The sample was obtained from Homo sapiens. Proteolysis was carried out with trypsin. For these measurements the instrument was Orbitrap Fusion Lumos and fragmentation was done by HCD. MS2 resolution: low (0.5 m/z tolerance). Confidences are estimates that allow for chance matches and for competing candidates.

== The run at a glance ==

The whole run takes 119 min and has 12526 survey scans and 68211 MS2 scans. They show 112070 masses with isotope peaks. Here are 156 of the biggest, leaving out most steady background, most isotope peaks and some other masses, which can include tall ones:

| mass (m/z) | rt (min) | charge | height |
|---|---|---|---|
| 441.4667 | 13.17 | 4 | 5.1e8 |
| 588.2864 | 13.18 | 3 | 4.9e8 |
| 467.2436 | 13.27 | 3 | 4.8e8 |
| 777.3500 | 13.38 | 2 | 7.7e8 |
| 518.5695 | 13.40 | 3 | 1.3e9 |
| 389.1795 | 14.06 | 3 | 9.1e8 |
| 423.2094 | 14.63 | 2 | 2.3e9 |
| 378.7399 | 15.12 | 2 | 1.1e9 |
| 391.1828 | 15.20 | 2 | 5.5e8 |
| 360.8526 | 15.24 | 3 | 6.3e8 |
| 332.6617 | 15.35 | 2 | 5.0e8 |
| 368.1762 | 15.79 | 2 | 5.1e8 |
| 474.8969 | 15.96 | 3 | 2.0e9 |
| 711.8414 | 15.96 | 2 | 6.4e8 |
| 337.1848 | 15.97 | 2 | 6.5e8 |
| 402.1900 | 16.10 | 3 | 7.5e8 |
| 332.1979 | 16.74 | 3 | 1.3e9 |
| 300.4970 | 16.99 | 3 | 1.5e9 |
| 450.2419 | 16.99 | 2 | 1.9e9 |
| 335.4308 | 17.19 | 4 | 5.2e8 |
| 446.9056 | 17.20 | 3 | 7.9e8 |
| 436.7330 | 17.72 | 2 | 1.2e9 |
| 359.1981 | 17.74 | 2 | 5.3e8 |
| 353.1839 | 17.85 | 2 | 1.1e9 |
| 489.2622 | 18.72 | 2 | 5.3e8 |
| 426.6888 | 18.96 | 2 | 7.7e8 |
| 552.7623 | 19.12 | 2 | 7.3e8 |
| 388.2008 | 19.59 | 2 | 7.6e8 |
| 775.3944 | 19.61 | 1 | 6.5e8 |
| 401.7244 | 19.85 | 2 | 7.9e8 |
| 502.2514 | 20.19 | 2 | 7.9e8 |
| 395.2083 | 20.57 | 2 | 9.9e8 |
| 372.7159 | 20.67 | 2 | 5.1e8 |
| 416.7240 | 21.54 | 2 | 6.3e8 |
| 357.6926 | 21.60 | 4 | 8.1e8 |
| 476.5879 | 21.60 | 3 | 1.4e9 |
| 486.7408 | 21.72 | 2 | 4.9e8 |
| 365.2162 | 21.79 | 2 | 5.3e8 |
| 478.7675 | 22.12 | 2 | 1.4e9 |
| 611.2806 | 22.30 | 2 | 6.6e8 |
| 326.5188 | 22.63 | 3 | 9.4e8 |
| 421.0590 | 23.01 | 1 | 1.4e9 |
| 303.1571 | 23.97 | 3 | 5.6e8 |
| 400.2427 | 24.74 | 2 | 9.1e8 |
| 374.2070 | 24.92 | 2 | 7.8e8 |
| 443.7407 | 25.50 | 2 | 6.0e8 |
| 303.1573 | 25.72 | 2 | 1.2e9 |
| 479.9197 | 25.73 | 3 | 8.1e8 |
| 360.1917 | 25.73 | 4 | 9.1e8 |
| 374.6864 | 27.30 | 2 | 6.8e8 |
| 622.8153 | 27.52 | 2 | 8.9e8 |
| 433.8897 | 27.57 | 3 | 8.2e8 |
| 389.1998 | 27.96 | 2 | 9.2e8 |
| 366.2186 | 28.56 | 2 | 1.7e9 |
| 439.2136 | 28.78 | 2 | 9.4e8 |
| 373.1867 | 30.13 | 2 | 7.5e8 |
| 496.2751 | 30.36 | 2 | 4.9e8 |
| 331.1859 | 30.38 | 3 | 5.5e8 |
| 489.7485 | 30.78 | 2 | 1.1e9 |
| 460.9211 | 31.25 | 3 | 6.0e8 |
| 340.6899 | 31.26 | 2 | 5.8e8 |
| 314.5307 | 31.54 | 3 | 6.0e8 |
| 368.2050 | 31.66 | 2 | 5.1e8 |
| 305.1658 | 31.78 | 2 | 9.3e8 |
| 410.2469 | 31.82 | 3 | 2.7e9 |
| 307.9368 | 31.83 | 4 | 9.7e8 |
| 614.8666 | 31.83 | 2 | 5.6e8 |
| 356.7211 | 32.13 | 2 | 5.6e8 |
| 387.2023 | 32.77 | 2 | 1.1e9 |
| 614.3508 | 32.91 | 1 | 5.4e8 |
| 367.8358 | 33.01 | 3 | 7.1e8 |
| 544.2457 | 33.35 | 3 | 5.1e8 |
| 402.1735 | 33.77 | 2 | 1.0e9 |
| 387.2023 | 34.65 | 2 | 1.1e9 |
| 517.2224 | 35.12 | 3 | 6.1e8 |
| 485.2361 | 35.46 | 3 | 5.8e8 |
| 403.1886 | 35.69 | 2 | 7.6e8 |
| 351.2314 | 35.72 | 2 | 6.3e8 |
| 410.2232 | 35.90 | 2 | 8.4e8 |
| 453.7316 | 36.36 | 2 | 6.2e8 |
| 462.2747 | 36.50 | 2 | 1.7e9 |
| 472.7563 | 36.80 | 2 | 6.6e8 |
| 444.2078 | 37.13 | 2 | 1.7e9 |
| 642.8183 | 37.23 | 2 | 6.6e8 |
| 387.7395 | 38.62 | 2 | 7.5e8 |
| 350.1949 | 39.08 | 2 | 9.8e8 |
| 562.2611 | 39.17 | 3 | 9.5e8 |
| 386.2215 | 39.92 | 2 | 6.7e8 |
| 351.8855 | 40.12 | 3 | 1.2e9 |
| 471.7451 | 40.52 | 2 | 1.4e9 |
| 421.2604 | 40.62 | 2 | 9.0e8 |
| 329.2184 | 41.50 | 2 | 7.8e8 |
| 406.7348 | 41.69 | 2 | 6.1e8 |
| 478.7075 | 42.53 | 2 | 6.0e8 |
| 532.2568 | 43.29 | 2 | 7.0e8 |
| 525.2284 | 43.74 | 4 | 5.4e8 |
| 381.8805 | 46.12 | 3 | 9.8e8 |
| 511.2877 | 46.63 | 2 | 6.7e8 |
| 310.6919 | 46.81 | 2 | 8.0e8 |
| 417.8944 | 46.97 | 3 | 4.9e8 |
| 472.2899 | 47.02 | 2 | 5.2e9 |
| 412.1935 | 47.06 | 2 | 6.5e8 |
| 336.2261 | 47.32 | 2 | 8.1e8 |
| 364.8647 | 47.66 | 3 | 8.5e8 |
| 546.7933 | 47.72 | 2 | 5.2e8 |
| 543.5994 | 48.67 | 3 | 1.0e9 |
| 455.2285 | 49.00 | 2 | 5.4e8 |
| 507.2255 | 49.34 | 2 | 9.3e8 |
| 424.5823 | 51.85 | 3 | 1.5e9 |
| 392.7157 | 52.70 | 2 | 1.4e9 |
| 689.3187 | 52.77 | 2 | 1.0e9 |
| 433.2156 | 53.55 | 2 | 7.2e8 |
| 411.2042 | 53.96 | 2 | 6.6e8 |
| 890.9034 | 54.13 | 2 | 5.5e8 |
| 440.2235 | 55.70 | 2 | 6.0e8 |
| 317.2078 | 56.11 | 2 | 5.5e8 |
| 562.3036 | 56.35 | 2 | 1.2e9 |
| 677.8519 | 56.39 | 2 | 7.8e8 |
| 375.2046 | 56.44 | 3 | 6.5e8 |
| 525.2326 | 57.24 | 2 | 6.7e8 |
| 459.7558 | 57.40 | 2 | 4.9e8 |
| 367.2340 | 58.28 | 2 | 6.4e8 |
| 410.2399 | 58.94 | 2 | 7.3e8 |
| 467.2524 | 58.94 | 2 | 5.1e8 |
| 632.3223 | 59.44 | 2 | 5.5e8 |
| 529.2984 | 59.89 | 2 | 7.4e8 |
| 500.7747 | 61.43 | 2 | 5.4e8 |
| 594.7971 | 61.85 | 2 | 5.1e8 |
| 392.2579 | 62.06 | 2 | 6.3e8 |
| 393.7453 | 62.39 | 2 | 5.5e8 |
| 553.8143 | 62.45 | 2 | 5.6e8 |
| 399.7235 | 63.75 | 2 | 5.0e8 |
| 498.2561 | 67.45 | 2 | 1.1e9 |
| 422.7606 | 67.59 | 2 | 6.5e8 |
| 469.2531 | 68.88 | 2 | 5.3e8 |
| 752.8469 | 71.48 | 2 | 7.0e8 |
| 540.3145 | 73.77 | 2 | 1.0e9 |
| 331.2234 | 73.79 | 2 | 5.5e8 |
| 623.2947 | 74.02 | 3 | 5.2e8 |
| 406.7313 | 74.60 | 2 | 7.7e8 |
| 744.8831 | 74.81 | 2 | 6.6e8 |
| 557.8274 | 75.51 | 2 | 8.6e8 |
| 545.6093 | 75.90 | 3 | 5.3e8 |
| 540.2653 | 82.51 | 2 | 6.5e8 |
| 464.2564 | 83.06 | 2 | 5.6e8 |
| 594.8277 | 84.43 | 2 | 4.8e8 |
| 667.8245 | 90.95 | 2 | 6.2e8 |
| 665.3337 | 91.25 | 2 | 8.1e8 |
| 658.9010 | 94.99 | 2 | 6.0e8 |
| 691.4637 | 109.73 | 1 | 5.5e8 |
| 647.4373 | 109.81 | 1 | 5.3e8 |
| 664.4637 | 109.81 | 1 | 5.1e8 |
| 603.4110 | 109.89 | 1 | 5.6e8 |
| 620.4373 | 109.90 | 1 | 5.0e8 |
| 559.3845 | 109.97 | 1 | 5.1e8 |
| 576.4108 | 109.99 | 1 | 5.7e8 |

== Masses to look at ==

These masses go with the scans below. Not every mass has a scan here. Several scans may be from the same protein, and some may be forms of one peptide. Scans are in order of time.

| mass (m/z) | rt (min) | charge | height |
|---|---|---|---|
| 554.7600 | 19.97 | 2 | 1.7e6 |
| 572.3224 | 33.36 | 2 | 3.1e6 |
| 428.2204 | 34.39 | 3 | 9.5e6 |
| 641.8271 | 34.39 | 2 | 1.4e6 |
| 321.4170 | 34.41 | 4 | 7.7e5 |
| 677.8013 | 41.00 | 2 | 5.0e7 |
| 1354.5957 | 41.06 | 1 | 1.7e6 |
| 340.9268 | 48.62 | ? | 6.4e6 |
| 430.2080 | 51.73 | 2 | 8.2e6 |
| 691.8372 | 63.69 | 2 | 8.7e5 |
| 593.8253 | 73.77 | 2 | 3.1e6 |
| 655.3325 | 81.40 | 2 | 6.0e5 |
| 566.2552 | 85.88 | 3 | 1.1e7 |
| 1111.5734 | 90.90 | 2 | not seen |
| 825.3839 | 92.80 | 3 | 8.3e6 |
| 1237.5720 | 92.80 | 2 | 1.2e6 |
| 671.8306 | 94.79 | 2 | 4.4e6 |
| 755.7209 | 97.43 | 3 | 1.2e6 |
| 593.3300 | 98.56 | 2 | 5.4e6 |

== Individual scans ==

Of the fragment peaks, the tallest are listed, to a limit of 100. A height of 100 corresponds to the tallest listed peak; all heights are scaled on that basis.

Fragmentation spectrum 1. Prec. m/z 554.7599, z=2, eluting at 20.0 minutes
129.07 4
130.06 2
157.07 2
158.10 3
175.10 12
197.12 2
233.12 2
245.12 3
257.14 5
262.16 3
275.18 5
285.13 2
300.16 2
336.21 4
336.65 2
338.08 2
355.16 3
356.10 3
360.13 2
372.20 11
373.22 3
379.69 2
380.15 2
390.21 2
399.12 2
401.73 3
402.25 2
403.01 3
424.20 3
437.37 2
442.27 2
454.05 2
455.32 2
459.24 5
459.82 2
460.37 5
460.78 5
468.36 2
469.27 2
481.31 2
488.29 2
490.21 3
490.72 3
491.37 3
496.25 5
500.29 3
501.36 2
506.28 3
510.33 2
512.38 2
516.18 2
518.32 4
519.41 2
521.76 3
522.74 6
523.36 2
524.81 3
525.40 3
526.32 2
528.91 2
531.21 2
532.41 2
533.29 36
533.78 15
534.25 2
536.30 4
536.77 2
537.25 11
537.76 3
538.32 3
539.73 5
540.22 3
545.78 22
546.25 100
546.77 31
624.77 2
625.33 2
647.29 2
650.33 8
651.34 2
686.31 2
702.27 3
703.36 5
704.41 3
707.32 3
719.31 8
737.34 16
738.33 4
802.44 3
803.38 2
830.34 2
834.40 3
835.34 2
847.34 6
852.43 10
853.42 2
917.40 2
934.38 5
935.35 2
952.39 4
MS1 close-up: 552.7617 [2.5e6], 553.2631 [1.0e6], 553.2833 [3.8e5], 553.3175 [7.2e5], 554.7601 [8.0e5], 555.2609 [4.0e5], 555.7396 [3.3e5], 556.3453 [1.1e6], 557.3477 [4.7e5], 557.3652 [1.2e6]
Fragment ions:
- 175.10: y1 +R
- 262.16: y2 +S
- 390.21: y3 +Q
- 650.33: y5 +PY
- 737.34: y6 +S
- 852.43: y7 +D
- 257.14: b2 +[Carbamyl]-GR
- 372.20: b3 +D
- 459.24: b4 +S
- 719.31: b6 +PY
- 847.34: b7 +Q
- 934.38: b8 +S
- 157.07: y1-H2O
- 158.10: y1-NH3
- 245.12: y2-NH3
- 834.40: y7-H2O
- 355.16: b3-NH3
- 442.27: b4-NH3
- 702.27: b6-NH3
- 830.34: b7-NH3
- 546.25: prec-H2O^2
- 651.34: y5 iso1
- 738.33: y6 iso1
- 853.42: y7 iso1
- 935.35: b8 iso1
Leading candidate: [Carbamyl]-GRDSPYQSR (0.55)
Protein: Serine/arginine-rich splicing factor 9 (SRSF9, Q13242), if the peptide is right

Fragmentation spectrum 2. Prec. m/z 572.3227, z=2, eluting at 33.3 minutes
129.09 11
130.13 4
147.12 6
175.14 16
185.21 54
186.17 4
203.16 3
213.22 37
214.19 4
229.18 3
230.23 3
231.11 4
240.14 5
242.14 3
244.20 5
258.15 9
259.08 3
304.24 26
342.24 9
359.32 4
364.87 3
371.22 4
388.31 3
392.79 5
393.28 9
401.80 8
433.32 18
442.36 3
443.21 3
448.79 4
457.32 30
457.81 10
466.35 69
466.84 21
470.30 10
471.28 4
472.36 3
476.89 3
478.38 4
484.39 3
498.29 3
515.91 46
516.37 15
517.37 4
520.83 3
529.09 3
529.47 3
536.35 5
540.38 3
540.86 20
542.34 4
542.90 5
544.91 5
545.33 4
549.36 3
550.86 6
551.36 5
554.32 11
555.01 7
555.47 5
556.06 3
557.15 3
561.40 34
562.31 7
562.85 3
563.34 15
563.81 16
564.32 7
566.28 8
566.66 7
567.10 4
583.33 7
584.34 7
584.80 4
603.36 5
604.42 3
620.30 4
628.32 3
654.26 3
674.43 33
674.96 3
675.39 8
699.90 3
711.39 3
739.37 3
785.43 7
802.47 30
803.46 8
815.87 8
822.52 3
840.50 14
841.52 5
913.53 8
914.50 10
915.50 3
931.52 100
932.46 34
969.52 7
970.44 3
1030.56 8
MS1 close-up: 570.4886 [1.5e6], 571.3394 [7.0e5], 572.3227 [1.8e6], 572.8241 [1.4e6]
Fragment ions:
- 175.14: y1 +R
- 304.24: y2 +E
- 433.32: y3 +E
- 561.40: y4 +K
- 674.43: y5 +L
- 802.47: y6 +Q
- 401.80: y6^2
- 931.52: y7 +E
- 466.35: y7^2
- 1030.56: y8 +V
- 515.91: y8^2
- 213.22: b2 +LV
- 342.24: b3 +E
- 470.30: b4 +Q
- 583.33: b5 +L
- 711.39: b6 +K
- 840.50: b7 +E
- 969.52: b8 +E
- 785.43: y6-NH3
- 913.53: y7-H2O
- 914.50: y7-NH3
- 457.32: y7-H2O^2
- 822.52: b7-H2O
- 185.21: a2
- 563.34: prec-H2O^2
- 471.28: b4 iso1
- 562.31: y4 iso1
- 803.46: y6 iso1
- 841.52: b7 iso1
- 915.50: y7-NH3 iso1
- 932.46: y7 iso1
- 970.44: b8 iso1
Leading candidate: LVEQLKEER (0.99)
Protein: Luc7-like protein 3 (LUC7L3, O95232)

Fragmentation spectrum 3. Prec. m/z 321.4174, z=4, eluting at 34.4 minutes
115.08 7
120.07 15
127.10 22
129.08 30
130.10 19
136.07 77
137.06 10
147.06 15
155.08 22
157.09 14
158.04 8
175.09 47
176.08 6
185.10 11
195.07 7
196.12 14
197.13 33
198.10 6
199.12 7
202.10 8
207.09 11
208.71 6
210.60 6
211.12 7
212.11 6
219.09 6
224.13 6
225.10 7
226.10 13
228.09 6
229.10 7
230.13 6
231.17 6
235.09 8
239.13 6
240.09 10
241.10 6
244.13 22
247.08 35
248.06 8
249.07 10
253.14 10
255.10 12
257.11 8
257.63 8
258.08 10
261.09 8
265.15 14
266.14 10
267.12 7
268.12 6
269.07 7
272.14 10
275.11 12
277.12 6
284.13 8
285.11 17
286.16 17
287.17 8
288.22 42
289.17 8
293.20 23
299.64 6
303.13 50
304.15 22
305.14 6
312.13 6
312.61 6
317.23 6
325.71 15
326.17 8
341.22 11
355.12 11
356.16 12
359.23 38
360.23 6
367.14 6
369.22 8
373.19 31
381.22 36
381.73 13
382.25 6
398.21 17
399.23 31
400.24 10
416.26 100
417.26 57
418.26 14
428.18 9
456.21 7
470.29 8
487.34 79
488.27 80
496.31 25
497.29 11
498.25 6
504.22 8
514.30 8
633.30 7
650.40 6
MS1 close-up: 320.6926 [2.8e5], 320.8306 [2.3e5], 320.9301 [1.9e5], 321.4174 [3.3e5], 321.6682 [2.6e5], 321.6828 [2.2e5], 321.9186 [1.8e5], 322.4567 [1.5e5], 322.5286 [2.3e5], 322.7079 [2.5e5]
Fragment ions:
- 147.06: y1 +K
- 303.13: y2 +R
- 416.26: y3 +L
- 487.34: y4 +A
- 650.40: y5 +Y
- 325.71: y5^2
- 258.08: b2 +KE
- 373.19: b3 +D
- 504.22: b4 +M
- 129.08: y1-H2O
- 240.09: b2-H2O
- 355.12: b3-H2O
- 356.16: b3-NH3
- 136.07: immonium Y
Leading candidate: KEDMEYALRK (0.99)
Protein: Serine/arginine-rich splicing factor 9 (SRSF9, Q13242)

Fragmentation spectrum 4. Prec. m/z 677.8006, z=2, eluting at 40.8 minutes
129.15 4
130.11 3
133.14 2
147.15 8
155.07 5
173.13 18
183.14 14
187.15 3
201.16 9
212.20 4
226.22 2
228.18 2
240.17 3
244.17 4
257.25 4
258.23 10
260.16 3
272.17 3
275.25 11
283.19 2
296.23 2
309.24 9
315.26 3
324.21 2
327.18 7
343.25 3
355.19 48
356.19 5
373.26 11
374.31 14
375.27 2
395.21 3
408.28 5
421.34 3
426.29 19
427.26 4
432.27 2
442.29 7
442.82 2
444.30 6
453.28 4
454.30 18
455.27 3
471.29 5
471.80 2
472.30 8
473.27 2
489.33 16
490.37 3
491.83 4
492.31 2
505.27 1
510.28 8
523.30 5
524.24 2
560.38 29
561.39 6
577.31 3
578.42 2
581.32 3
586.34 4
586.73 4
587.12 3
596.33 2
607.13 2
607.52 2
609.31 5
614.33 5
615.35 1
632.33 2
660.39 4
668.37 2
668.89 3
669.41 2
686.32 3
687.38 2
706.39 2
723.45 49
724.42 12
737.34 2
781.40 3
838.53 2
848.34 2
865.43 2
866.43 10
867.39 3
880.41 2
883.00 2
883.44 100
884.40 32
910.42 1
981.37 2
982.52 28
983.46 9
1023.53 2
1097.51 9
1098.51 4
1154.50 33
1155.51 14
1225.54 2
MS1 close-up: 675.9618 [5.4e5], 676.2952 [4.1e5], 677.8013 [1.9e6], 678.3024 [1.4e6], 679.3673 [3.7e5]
Fragment ions:
- 147.15: y1 +K
- 275.25: y2 +Q
- 374.31: y3 +V
- 489.33: y4 +D
- 560.38: y5 +A
- 723.45: y6 +Y
- 883.44: y7 +C[Carbamidomethyl]
- 442.29: y7^2
- 982.52: y8 +V
- 491.83: y8^2
- 1097.51: y9 +D
- 1154.50: y10 +G
- 201.16: b2 +EA
- 373.26: b4 +GD
- 472.30: b5 +V
- 632.33: b6 +C[Carbamidomethyl]
- 866.43: b8 +YA
- 129.15: y1-H2O
- 257.25: y2-H2O
- 471.29: y4-H2O
- 865.43: y7-H2O
- 183.14: b2-H2O
- 240.17: b3-H2O
- 355.19: b4-H2O
- 454.30: b5-H2O
- 614.33: b6-H2O
- 848.34: b8-H2O
- 173.13: a2
- 444.30: a5
- 258.23: b3 or y2-NH3
- 668.89: prec-H2O^2
- 356.19: b4-H2O iso1
- 375.27: y3 iso1
- 473.27: b5 iso1
- 490.37: y4 iso1
- 561.39: y5 iso1
- 615.35: b6-H2O iso1
- 724.42: y6 iso1
- 867.39: b8 iso1
- 884.40: y7 iso1
- 983.46: y8 iso1
- 1098.51: y9 iso1
- 1155.51: y10 iso1
Leading candidate: EAGDVC[Carbamidomethyl]YADVQK (0.99)
Protein: Serine/arginine-rich splicing factor 9 (SRSF9, Q13242)

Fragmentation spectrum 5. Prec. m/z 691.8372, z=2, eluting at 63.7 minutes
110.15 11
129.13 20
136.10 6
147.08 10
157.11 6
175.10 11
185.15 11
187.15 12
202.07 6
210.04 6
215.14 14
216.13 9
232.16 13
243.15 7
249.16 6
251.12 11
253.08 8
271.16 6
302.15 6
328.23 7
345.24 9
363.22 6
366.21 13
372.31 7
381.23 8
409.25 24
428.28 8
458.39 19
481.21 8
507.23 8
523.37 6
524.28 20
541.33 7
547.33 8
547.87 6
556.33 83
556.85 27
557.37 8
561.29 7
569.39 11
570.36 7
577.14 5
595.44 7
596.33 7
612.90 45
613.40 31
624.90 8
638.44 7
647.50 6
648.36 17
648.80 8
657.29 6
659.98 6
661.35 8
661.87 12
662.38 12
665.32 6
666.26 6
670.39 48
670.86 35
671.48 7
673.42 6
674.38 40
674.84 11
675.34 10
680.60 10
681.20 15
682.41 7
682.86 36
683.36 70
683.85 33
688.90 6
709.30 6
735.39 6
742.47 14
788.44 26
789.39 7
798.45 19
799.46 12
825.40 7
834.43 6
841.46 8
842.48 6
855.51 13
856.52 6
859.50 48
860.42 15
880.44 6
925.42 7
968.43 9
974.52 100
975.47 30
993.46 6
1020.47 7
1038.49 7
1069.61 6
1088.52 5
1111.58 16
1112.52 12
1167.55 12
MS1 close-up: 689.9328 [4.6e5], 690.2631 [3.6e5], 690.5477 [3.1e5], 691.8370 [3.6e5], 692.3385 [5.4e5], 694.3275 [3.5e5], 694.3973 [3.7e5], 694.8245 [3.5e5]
Fragment ions:
- 175.10: y1 +R
- 232.16: y2 +G
- 345.24: y3 +I
- 458.39: y4 +L
- 674.38: y6 +TD
- 788.44: y7 +N
- 859.50: y8 +A
- 974.52: y9 +D
- 1111.58: y10 +H
- 612.90: y11^2 +L
- 409.25: b3 +[Carbamyl]-DLH
- 524.28: b4 +D
- 709.30: b6 +AN
- 925.42: b8 +TD
- 1038.49: b9 +L
- 157.11: y1-H2O
- 215.14: y2-NH3
- 328.23: y3-NH3
- 657.29: y6-NH3
- 841.46: y8-H2O
- 1020.47: b9-H2O
- 381.23: a3
- 556.33: y10^2 or y5-NH3
- 682.86: prec-H2O^2
- 110.15: immonium H
- 789.39: y7 iso1
- 860.42: y8 iso1
- 975.47: y9 iso1
- 1112.52: y10 iso1
Leading candidate: [Carbamyl]-DLHDANTDLIGR (0.85)
Protein: Monocarboxylate transporter 1 (SLC16A1, P53985)

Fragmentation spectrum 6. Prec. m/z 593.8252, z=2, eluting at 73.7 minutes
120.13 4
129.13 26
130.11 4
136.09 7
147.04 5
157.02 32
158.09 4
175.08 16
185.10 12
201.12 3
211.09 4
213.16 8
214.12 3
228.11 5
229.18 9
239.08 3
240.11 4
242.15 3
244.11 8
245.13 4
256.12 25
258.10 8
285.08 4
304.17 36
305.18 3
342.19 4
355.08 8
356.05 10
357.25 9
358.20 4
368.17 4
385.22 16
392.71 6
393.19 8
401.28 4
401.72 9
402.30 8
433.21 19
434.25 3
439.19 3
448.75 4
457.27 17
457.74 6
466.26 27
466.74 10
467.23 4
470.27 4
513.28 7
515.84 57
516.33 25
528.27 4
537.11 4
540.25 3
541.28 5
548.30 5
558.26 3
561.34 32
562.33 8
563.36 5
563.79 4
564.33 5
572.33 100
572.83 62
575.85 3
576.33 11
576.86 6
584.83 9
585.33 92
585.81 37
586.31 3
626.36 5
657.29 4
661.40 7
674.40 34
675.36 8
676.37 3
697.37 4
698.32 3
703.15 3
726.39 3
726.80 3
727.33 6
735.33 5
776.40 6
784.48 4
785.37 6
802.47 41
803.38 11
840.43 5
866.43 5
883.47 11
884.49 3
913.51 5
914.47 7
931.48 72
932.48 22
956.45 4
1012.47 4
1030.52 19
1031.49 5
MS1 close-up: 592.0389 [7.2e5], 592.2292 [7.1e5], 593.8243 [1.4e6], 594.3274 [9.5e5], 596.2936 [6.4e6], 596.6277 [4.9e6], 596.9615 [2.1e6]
Compared with scan 2, the neutral mass is about 43.00 Da heavier. The peaks in common include that scan's y4, y5, y6, y6^2, y7, y7^2, y8 and y8^2. Moved by the same mass: scan 2's b2 to 256.12, b3 to 385.22, b4 to 513.28, b5 to 626.36, b7 to 883.47.
Fragment ions:
- 175.08: y1 +R
- 304.17: y2 +E
- 433.21: y3 +E
- 561.34: y4 +K
- 674.40: y5 +L
- 802.47: y6 +Q
- 401.72: y6^2
- 931.48: y7 +E
- 466.26: y7^2
- 1030.52: y8 +V
- 515.84: y8^2
- 157.02: b1 +[Carbamyl]-L
- 256.12: b2 +V
- 385.22: b3 +E
- 513.28: b4 +Q
- 626.36: b5 +L
- 883.47: b7 +KE
- 784.48: y6-H2O
- 785.37: y6-NH3
- 913.51: y7-H2O
- 914.47: y7-NH3
- 457.27: y7-H2O^2
- 866.43: b7-NH3
- 129.13: a1
- 228.11: a2
- 584.83: prec-H2O^2
- 585.81: prec-NH3^2
- 434.25: y3 iso1
- 562.33: y4 iso1
- 675.36: y5 iso1
- 803.38: y6 iso1
- 884.49: b7 iso1
- 932.48: y7 iso1
- 1031.49: y8 iso1
Leading candidate: [Carbamyl]-LVEQLKEER (0.85)
Protein: Luc7-like protein 3 (LUC7L3, O95232)

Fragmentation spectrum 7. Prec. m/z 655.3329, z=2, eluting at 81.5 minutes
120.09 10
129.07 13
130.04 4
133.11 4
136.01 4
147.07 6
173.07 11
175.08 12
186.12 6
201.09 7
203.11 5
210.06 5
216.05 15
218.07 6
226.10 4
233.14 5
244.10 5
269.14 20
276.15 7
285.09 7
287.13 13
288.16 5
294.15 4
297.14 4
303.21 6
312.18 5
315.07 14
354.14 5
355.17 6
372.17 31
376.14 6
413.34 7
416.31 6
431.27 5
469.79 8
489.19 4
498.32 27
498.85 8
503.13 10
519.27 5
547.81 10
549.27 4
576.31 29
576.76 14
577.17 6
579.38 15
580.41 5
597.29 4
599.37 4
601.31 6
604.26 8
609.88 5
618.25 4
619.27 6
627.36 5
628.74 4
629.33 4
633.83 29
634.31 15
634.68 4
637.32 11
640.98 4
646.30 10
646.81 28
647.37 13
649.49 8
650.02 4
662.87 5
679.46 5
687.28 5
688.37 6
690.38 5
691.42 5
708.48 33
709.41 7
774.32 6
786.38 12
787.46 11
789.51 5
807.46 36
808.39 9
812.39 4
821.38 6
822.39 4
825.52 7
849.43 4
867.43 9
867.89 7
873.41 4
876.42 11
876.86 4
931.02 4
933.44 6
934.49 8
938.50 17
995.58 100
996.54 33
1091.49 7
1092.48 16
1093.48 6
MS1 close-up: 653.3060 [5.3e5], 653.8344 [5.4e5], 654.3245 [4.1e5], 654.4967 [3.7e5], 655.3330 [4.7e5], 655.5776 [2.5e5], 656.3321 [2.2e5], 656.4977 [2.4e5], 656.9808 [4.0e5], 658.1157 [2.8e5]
Fragment ions:
- 147.07: y1 +K
- 303.21: y2 +R
- 416.31: y3 +L
- 579.38: y4 +Y
- 708.48: y5 +E
- 807.46: y6 +V
- 938.50: y7 +M
- 469.79: y7^2
- 995.58: y8 +G
- 498.32: y8^2
- 547.81: y9^2 +V
- 576.31: y10^2 +G
- 216.05: b2 +[Carbamyl]-DG
- 315.07: b3 +V
- 372.17: b4 +G
- 503.13: b5 +M
- 129.07: y1-H2O
- 690.38: y5-H2O
- 789.51: y6-H2O
- 297.14: b3-H2O
- 354.14: b4-H2O
- 876.42: b8-H2O
- 287.13: a3
- 646.30: prec-H2O^2
- 136.01: immonium Y
- 580.41: y4 iso1
- 709.41: y5 iso1
- 808.39: y6 iso1
- 996.54: y8 iso1
Leading candidate: [Carbamyl]-DGVGMVEYLRK (0.85)
Protein: Serine/arginine-rich splicing factor 9 (SRSF9, Q13242)

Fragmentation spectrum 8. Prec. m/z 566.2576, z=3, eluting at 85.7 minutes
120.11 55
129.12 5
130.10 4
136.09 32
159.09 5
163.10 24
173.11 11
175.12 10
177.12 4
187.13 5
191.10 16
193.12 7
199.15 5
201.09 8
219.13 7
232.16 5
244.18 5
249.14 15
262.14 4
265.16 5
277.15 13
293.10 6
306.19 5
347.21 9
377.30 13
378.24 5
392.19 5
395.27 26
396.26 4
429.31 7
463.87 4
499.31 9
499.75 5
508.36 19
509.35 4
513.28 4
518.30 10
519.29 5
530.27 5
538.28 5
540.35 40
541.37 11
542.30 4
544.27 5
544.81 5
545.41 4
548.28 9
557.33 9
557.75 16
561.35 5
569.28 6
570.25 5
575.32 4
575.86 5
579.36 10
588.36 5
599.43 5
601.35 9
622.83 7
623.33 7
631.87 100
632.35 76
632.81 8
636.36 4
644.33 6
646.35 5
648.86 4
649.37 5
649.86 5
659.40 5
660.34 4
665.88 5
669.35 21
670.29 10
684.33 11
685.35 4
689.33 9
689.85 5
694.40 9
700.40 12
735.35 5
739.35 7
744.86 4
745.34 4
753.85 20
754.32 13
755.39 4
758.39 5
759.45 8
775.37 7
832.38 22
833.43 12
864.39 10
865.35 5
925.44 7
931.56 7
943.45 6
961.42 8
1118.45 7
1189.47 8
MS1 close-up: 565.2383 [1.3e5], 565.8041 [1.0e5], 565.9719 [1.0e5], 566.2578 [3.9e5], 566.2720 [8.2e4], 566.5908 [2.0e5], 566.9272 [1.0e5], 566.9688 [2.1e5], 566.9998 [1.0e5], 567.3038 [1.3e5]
Fragment ions:
- 175.12: y1 +R
- 232.16: y2 +G
- 395.27: y3 +Y
- 508.36: y4 +I
- 579.36: y5 +A
- 694.40: y6 +D
- 631.87: y11^2
- 689.33: y12^2 +D
- 753.85: y13^2 +E
- 191.10: b1 +[Carbamyl]-F
- 1118.45: b9
- 1189.47: b10 +A
- 377.30: y3-H2O
- 163.10: a1
- 120.11: immonium F
- 136.09: immonium Y
- 396.26: y3 iso1
- 509.35: y4 iso1
Leading candidate: [Carbamyl]-FEDPRDAEDAIYGR (0.90)
Protein: Serine/arginine-rich splicing factor 9 (SRSF9, Q13242)

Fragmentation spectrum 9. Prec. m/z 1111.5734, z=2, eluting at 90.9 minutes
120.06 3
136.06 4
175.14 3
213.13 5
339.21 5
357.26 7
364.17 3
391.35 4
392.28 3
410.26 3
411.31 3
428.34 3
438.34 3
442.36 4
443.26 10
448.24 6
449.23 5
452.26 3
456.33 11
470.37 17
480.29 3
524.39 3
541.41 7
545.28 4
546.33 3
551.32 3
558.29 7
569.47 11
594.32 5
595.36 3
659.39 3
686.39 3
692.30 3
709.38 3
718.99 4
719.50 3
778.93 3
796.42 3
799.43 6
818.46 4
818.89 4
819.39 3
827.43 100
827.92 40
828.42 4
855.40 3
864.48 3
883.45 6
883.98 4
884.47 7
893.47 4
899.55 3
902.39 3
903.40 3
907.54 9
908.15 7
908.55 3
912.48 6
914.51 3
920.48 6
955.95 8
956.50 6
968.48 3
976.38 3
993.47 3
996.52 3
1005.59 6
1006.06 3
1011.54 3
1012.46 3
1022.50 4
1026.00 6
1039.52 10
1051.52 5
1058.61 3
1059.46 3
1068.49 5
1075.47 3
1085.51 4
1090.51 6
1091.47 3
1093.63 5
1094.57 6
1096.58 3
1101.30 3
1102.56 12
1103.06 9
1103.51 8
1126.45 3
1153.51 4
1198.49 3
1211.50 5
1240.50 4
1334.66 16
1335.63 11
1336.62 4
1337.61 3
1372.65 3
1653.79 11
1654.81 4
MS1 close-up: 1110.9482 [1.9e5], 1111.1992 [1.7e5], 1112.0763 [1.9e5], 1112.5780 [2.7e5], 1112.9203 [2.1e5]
Fragment ions:
- 175.14: y1 +R
- 443.26: y3 +HM
- 558.29: y4 +D
- 686.39: y5 +K
- 799.43: y6 +L
- 914.51: y7 +D
- 1372.65: y11
- 778.93: y13^2 +PS
- 1653.79: y14 +P
- 827.43: y14^2
- 883.98: y15^2 +L
- 912.48: y16^2 +G
- 955.95: y17^2 +S
- 213.13: b2 +VL
- 456.33: b5 +VSG
- 569.47: b6 +L
- 907.54: b10
- 438.34: b5-H2O
- 551.32: b6-H2O
- 428.34: a5
- 541.41: a6
- 1102.56: prec-H2O^2
- 1654.81: y14 iso1
Leading candidate: VLVSGLPPSGSWQDLKDHMR (0.99)
Protein: Serine/arginine-rich splicing factor 9 (SRSF9, Q13242)

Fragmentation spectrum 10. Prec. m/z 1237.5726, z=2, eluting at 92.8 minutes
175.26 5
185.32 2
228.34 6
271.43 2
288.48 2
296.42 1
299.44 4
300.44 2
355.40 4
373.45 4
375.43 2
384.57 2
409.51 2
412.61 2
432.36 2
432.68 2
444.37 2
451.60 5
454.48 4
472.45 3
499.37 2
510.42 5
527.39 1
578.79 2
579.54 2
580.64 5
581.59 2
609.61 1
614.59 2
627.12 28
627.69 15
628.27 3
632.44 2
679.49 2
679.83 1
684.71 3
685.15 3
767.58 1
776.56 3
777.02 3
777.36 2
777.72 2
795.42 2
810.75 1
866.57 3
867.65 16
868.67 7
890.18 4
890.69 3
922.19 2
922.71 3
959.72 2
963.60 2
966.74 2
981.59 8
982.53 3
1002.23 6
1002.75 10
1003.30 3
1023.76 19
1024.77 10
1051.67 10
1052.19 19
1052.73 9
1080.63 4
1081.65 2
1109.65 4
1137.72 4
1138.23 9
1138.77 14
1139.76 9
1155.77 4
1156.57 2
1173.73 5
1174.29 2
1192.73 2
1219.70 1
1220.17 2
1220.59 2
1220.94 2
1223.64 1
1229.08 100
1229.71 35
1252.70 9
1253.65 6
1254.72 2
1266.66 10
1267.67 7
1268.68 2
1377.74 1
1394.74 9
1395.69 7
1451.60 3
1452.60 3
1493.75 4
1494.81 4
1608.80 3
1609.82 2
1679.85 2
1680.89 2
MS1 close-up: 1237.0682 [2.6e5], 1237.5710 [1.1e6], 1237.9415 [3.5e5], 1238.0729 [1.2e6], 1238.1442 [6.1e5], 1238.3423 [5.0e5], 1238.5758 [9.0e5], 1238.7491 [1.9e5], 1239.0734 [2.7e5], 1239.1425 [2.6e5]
Relative to scan 4, the neutral mass is about 1119.54 Da heavier. Recurring here: that scan's b4, b5, b6 and b8. Shifted by that mass, divided by the ion's charge: scan 4's y1 to 1266.66 (y11 here), y2 to 1394.74 (y12 here), y7^2 to 1002.23 (y17^2 here), y8^2 to 1051.67 (y18^2 here).
Fragment ions:
- 175.26: y1 +R
- 288.48: y2 +L
- 451.60: y3 +Y
- 580.64: y4 +E
- 679.49: y5 +V
- 867.65: y7 +GM
- 1023.76: y9 +GV
- 1138.77: y10 +D
- 1266.66: y11 +K
- 1394.74: y12 +Q
- 922.19: y16^2
- 1002.23: y17^2 +C[Carbamidomethyl]
- 1051.67: y18^2 +V
- 1137.72: y20^2 +GD
- 373.45: b4
- 472.45: b5 +V
- 632.44: b6 +C[Carbamidomethyl]
- 795.42: b7 +Y
- 866.57: b8 +A
- 981.59: b9 +D
- 1080.63: b10 +V
- 355.40: b4-H2O
- 454.48: b5-H2O
- 581.59: y4 iso1
- 868.67: y7 iso1
- 982.53: b9 iso1
- 1024.77: y9 iso1
- 1081.65: b10 iso1
- 1139.76: y10 iso1
- 1267.67: y11 iso1
- 1395.69: y12 iso1
Leading candidate: EAGDVC[Carbamidomethyl]YADVQKDGVGMVEYLR (0.99)
Protein: Serine/arginine-rich splicing factor 9 (SRSF9, Q13242)

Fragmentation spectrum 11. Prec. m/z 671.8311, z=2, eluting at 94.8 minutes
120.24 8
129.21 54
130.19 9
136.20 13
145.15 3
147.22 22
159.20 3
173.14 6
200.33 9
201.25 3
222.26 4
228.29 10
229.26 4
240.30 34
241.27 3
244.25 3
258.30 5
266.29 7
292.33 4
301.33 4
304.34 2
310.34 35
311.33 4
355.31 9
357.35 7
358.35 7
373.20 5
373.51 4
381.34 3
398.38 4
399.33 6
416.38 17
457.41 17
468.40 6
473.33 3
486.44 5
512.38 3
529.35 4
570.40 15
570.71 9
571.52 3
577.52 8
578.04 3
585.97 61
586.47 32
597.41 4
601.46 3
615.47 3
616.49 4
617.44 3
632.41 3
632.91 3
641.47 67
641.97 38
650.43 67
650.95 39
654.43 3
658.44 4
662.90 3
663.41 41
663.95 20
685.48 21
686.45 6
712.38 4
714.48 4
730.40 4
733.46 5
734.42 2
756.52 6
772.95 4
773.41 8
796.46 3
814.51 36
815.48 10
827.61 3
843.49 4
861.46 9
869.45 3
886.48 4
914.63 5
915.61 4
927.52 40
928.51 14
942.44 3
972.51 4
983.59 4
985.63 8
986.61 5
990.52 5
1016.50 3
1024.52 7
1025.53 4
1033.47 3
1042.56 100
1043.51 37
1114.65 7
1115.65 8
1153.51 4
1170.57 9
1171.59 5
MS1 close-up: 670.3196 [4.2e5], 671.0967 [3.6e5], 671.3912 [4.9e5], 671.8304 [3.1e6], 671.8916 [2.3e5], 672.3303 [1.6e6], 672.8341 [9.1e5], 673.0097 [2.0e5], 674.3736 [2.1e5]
Fragment ions:
- 147.22: y1 +K
- 310.34: y2 +Y
- 457.41: y3 +F
- 570.40: y4 +L
- 685.48: y5 +D
- 814.51: y6 +E
- 927.52: y7 +L
- 1042.56: y8 +D
- 1170.57: y9 +K
- 585.97: y9^2
- 173.14: b1 +[Carbamyl]-E
- 301.33: b2 +K
- 416.38: b3 +D
- 529.35: b4 +L
- 658.44: b5 +E
- 773.41: b6 +D
- 886.48: b7 +L
- 129.21: y1-H2O
- 292.33: y2-H2O
- 796.46: y6-H2O
- 1024.52: y8-H2O
- 512.38: b4-NH3
- 869.45: b7-NH3
- 1016.50: b8-NH3
- 145.15: a1
- 120.24: immonium F
- 136.20: immonium Y
- 686.45: y5 iso1
- 815.48: y6 iso1
- 928.51: y7 iso1
- 1043.51: y8 iso1
- 1171.59: y9 iso1
Leading candidate: [Carbamyl]-EKDLEDLFYK (0.80)
Protein: Serine/arginine-rich splicing factor 9 (SRSF9, Q13242), if the peptide is right

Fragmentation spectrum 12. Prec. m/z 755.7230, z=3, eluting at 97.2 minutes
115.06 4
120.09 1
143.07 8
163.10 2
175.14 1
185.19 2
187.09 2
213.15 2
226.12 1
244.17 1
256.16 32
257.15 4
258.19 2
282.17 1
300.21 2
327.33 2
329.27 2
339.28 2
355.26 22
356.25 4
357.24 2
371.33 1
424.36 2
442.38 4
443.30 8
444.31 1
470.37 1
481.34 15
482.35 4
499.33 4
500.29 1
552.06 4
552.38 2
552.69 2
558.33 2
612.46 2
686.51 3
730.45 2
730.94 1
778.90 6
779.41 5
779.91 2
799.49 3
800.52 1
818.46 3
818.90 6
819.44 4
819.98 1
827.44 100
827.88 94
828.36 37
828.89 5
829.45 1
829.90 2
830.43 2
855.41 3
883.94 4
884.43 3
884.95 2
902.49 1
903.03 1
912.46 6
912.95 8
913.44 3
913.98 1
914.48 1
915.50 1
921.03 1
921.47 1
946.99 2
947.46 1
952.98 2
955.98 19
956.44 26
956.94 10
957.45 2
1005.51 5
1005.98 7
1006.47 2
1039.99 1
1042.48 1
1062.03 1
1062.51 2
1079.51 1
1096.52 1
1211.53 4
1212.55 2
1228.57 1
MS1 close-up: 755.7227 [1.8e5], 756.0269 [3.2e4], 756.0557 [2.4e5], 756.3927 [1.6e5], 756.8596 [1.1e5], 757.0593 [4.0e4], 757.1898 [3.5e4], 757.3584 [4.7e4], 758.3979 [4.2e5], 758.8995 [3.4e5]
Against scan 9, this peptide measures about 43.01 Da heavier. The peaks in common include that scan's y3, y4, y5, y6, y13^2, y14^2, y15^2 and y17^2. Moved by the same mass: that scan's b2 to 256.16, b5 to 499.33.
Fragment ions:
- 443.30: y3 +HMR
- 558.33: y4 +D
- 686.51: y5 +K
- 799.49: y6 +L
- 778.90: y13^2
- 827.44: y14^2 +P
- 883.94: y15^2 +L
- 956.44: y17^2 +SG
- 1005.51: y18^2 +V
- 143.07: b1 +[Carbamyl]-V
- 256.16: b2 +L
- 355.26: b3 +V
- 442.38: b4 +S
- 499.33: b5 +G
- 1211.53: y9-NH3
- 818.46: y14-H2O^2
- 424.36: b4-H2O
- 481.34: b5-H2O
- 115.06: a1
- 327.33: a3
- 356.25: b3 iso1
- 444.31: y3 iso1
- 482.35: b5-H2O iso1
- 500.29: b5 iso1
- 800.52: y6 iso1
- 1212.55: y9-NH3 iso1
Leading candidate: [Carbamyl]-VLVSGLPPSGSWQDLKDHMR (0.90)
Protein: Serine/arginine-rich splicing factor 9 (SRSF9, Q13242)

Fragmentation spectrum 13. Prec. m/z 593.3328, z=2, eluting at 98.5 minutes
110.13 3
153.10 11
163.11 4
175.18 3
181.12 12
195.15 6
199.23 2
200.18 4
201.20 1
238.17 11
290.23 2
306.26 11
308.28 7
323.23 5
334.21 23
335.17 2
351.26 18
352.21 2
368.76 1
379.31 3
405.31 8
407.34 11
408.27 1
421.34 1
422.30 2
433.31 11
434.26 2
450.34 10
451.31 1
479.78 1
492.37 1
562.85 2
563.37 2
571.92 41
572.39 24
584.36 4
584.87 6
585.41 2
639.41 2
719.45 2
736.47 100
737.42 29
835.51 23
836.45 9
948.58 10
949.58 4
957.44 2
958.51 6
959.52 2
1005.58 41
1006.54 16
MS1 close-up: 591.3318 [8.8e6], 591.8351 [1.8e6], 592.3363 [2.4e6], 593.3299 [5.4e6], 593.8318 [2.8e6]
Fragment ions:
- 175.18: y1 +R
- 421.34: y3 +FV
- 492.37: y4 +A
- 639.41: y5 +F
- 736.47: y6 +P
- 835.51: y7 +V
- 948.58: y8 +L
- 1005.58: y9 +G
- 181.12: b1 +[Carbamyl]-H
- 238.17: b2 +G
- 351.26: b3 +L
- 450.34: b4 +V
- 719.45: y6-NH3
- 334.21: b3-NH3
- 433.31: b4-NH3
- 153.10: a1
- 323.23: a3
- 422.30: a4
- 584.36: prec-H2O^2
- 110.13: immonium H
- 352.21: b3 iso1
- 434.26: b4-NH3 iso1
- 451.31: b4 iso1
- 737.42: y6 iso1
- 836.45: y7 iso1
- 949.58: y8 iso1
- 1006.54: y9 iso1
Leading candidate: [Carbamyl]-HGLVPFAFVR (0.90)
Protein: Serine/arginine-rich splicing factor 9 (SRSF9, Q13242)

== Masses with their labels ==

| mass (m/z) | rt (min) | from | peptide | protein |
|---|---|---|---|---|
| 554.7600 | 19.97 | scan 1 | [Carbamyl]-GRDSPYQSR (uncertain) | SRSF9, if the peptide is right |
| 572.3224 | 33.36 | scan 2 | LVEQLKEER | LUC7L3 |
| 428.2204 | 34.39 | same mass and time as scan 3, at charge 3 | KEDMEYALRK | SRSF9 |
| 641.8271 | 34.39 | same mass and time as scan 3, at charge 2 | KEDMEYALRK | SRSF9 |
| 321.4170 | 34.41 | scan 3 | KEDMEYALRK | SRSF9 |
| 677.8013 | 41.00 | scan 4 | EAGDVC[Carbamidomethyl]YADVQK | SRSF9 |
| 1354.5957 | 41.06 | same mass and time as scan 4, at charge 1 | EAGDVC[Carbamidomethyl]YADVQK | SRSF9 |
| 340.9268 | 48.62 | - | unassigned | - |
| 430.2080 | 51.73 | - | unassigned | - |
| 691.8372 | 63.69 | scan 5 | [Carbamyl]-DLHDANTDLIGR | SLC16A1 |
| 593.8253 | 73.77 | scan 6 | [Carbamyl]-LVEQLKEER | LUC7L3 |
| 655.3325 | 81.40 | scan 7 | [Carbamyl]-DGVGMVEYLRK | SRSF9 |
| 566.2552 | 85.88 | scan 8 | [Carbamyl]-FEDPRDAEDAIYGR | SRSF9 |
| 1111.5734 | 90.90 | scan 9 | VLVSGLPPSGSWQDLKDHMR | SRSF9 |
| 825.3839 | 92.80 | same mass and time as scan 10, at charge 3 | EAGDVC[Carbamidomethyl]YADVQKDGVGMVEYLR | SRSF9 |
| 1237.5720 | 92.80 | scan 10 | EAGDVC[Carbamidomethyl]YADVQKDGVGMVEYLR | SRSF9 |
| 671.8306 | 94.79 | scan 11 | [Carbamyl]-EKDLEDLFYK (uncertain) | SRSF9, if the peptide is right |
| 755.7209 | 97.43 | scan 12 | [Carbamyl]-VLVSGLPPSGSWQDLKDHMR | SRSF9 |
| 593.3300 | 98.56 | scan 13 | [Carbamyl]-HGLVPFAFVR | SRSF9 |

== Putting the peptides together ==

- Scans 3, 4, 7, 8, 9, 10, 12 and 13: 7 peptides of Serine/arginine-rich splicing factor 9 (SRSF9, Q13242). These scans cover residues 49-72 and 113-164 of its 221 residues. Scans 1 and 11 may belong here too.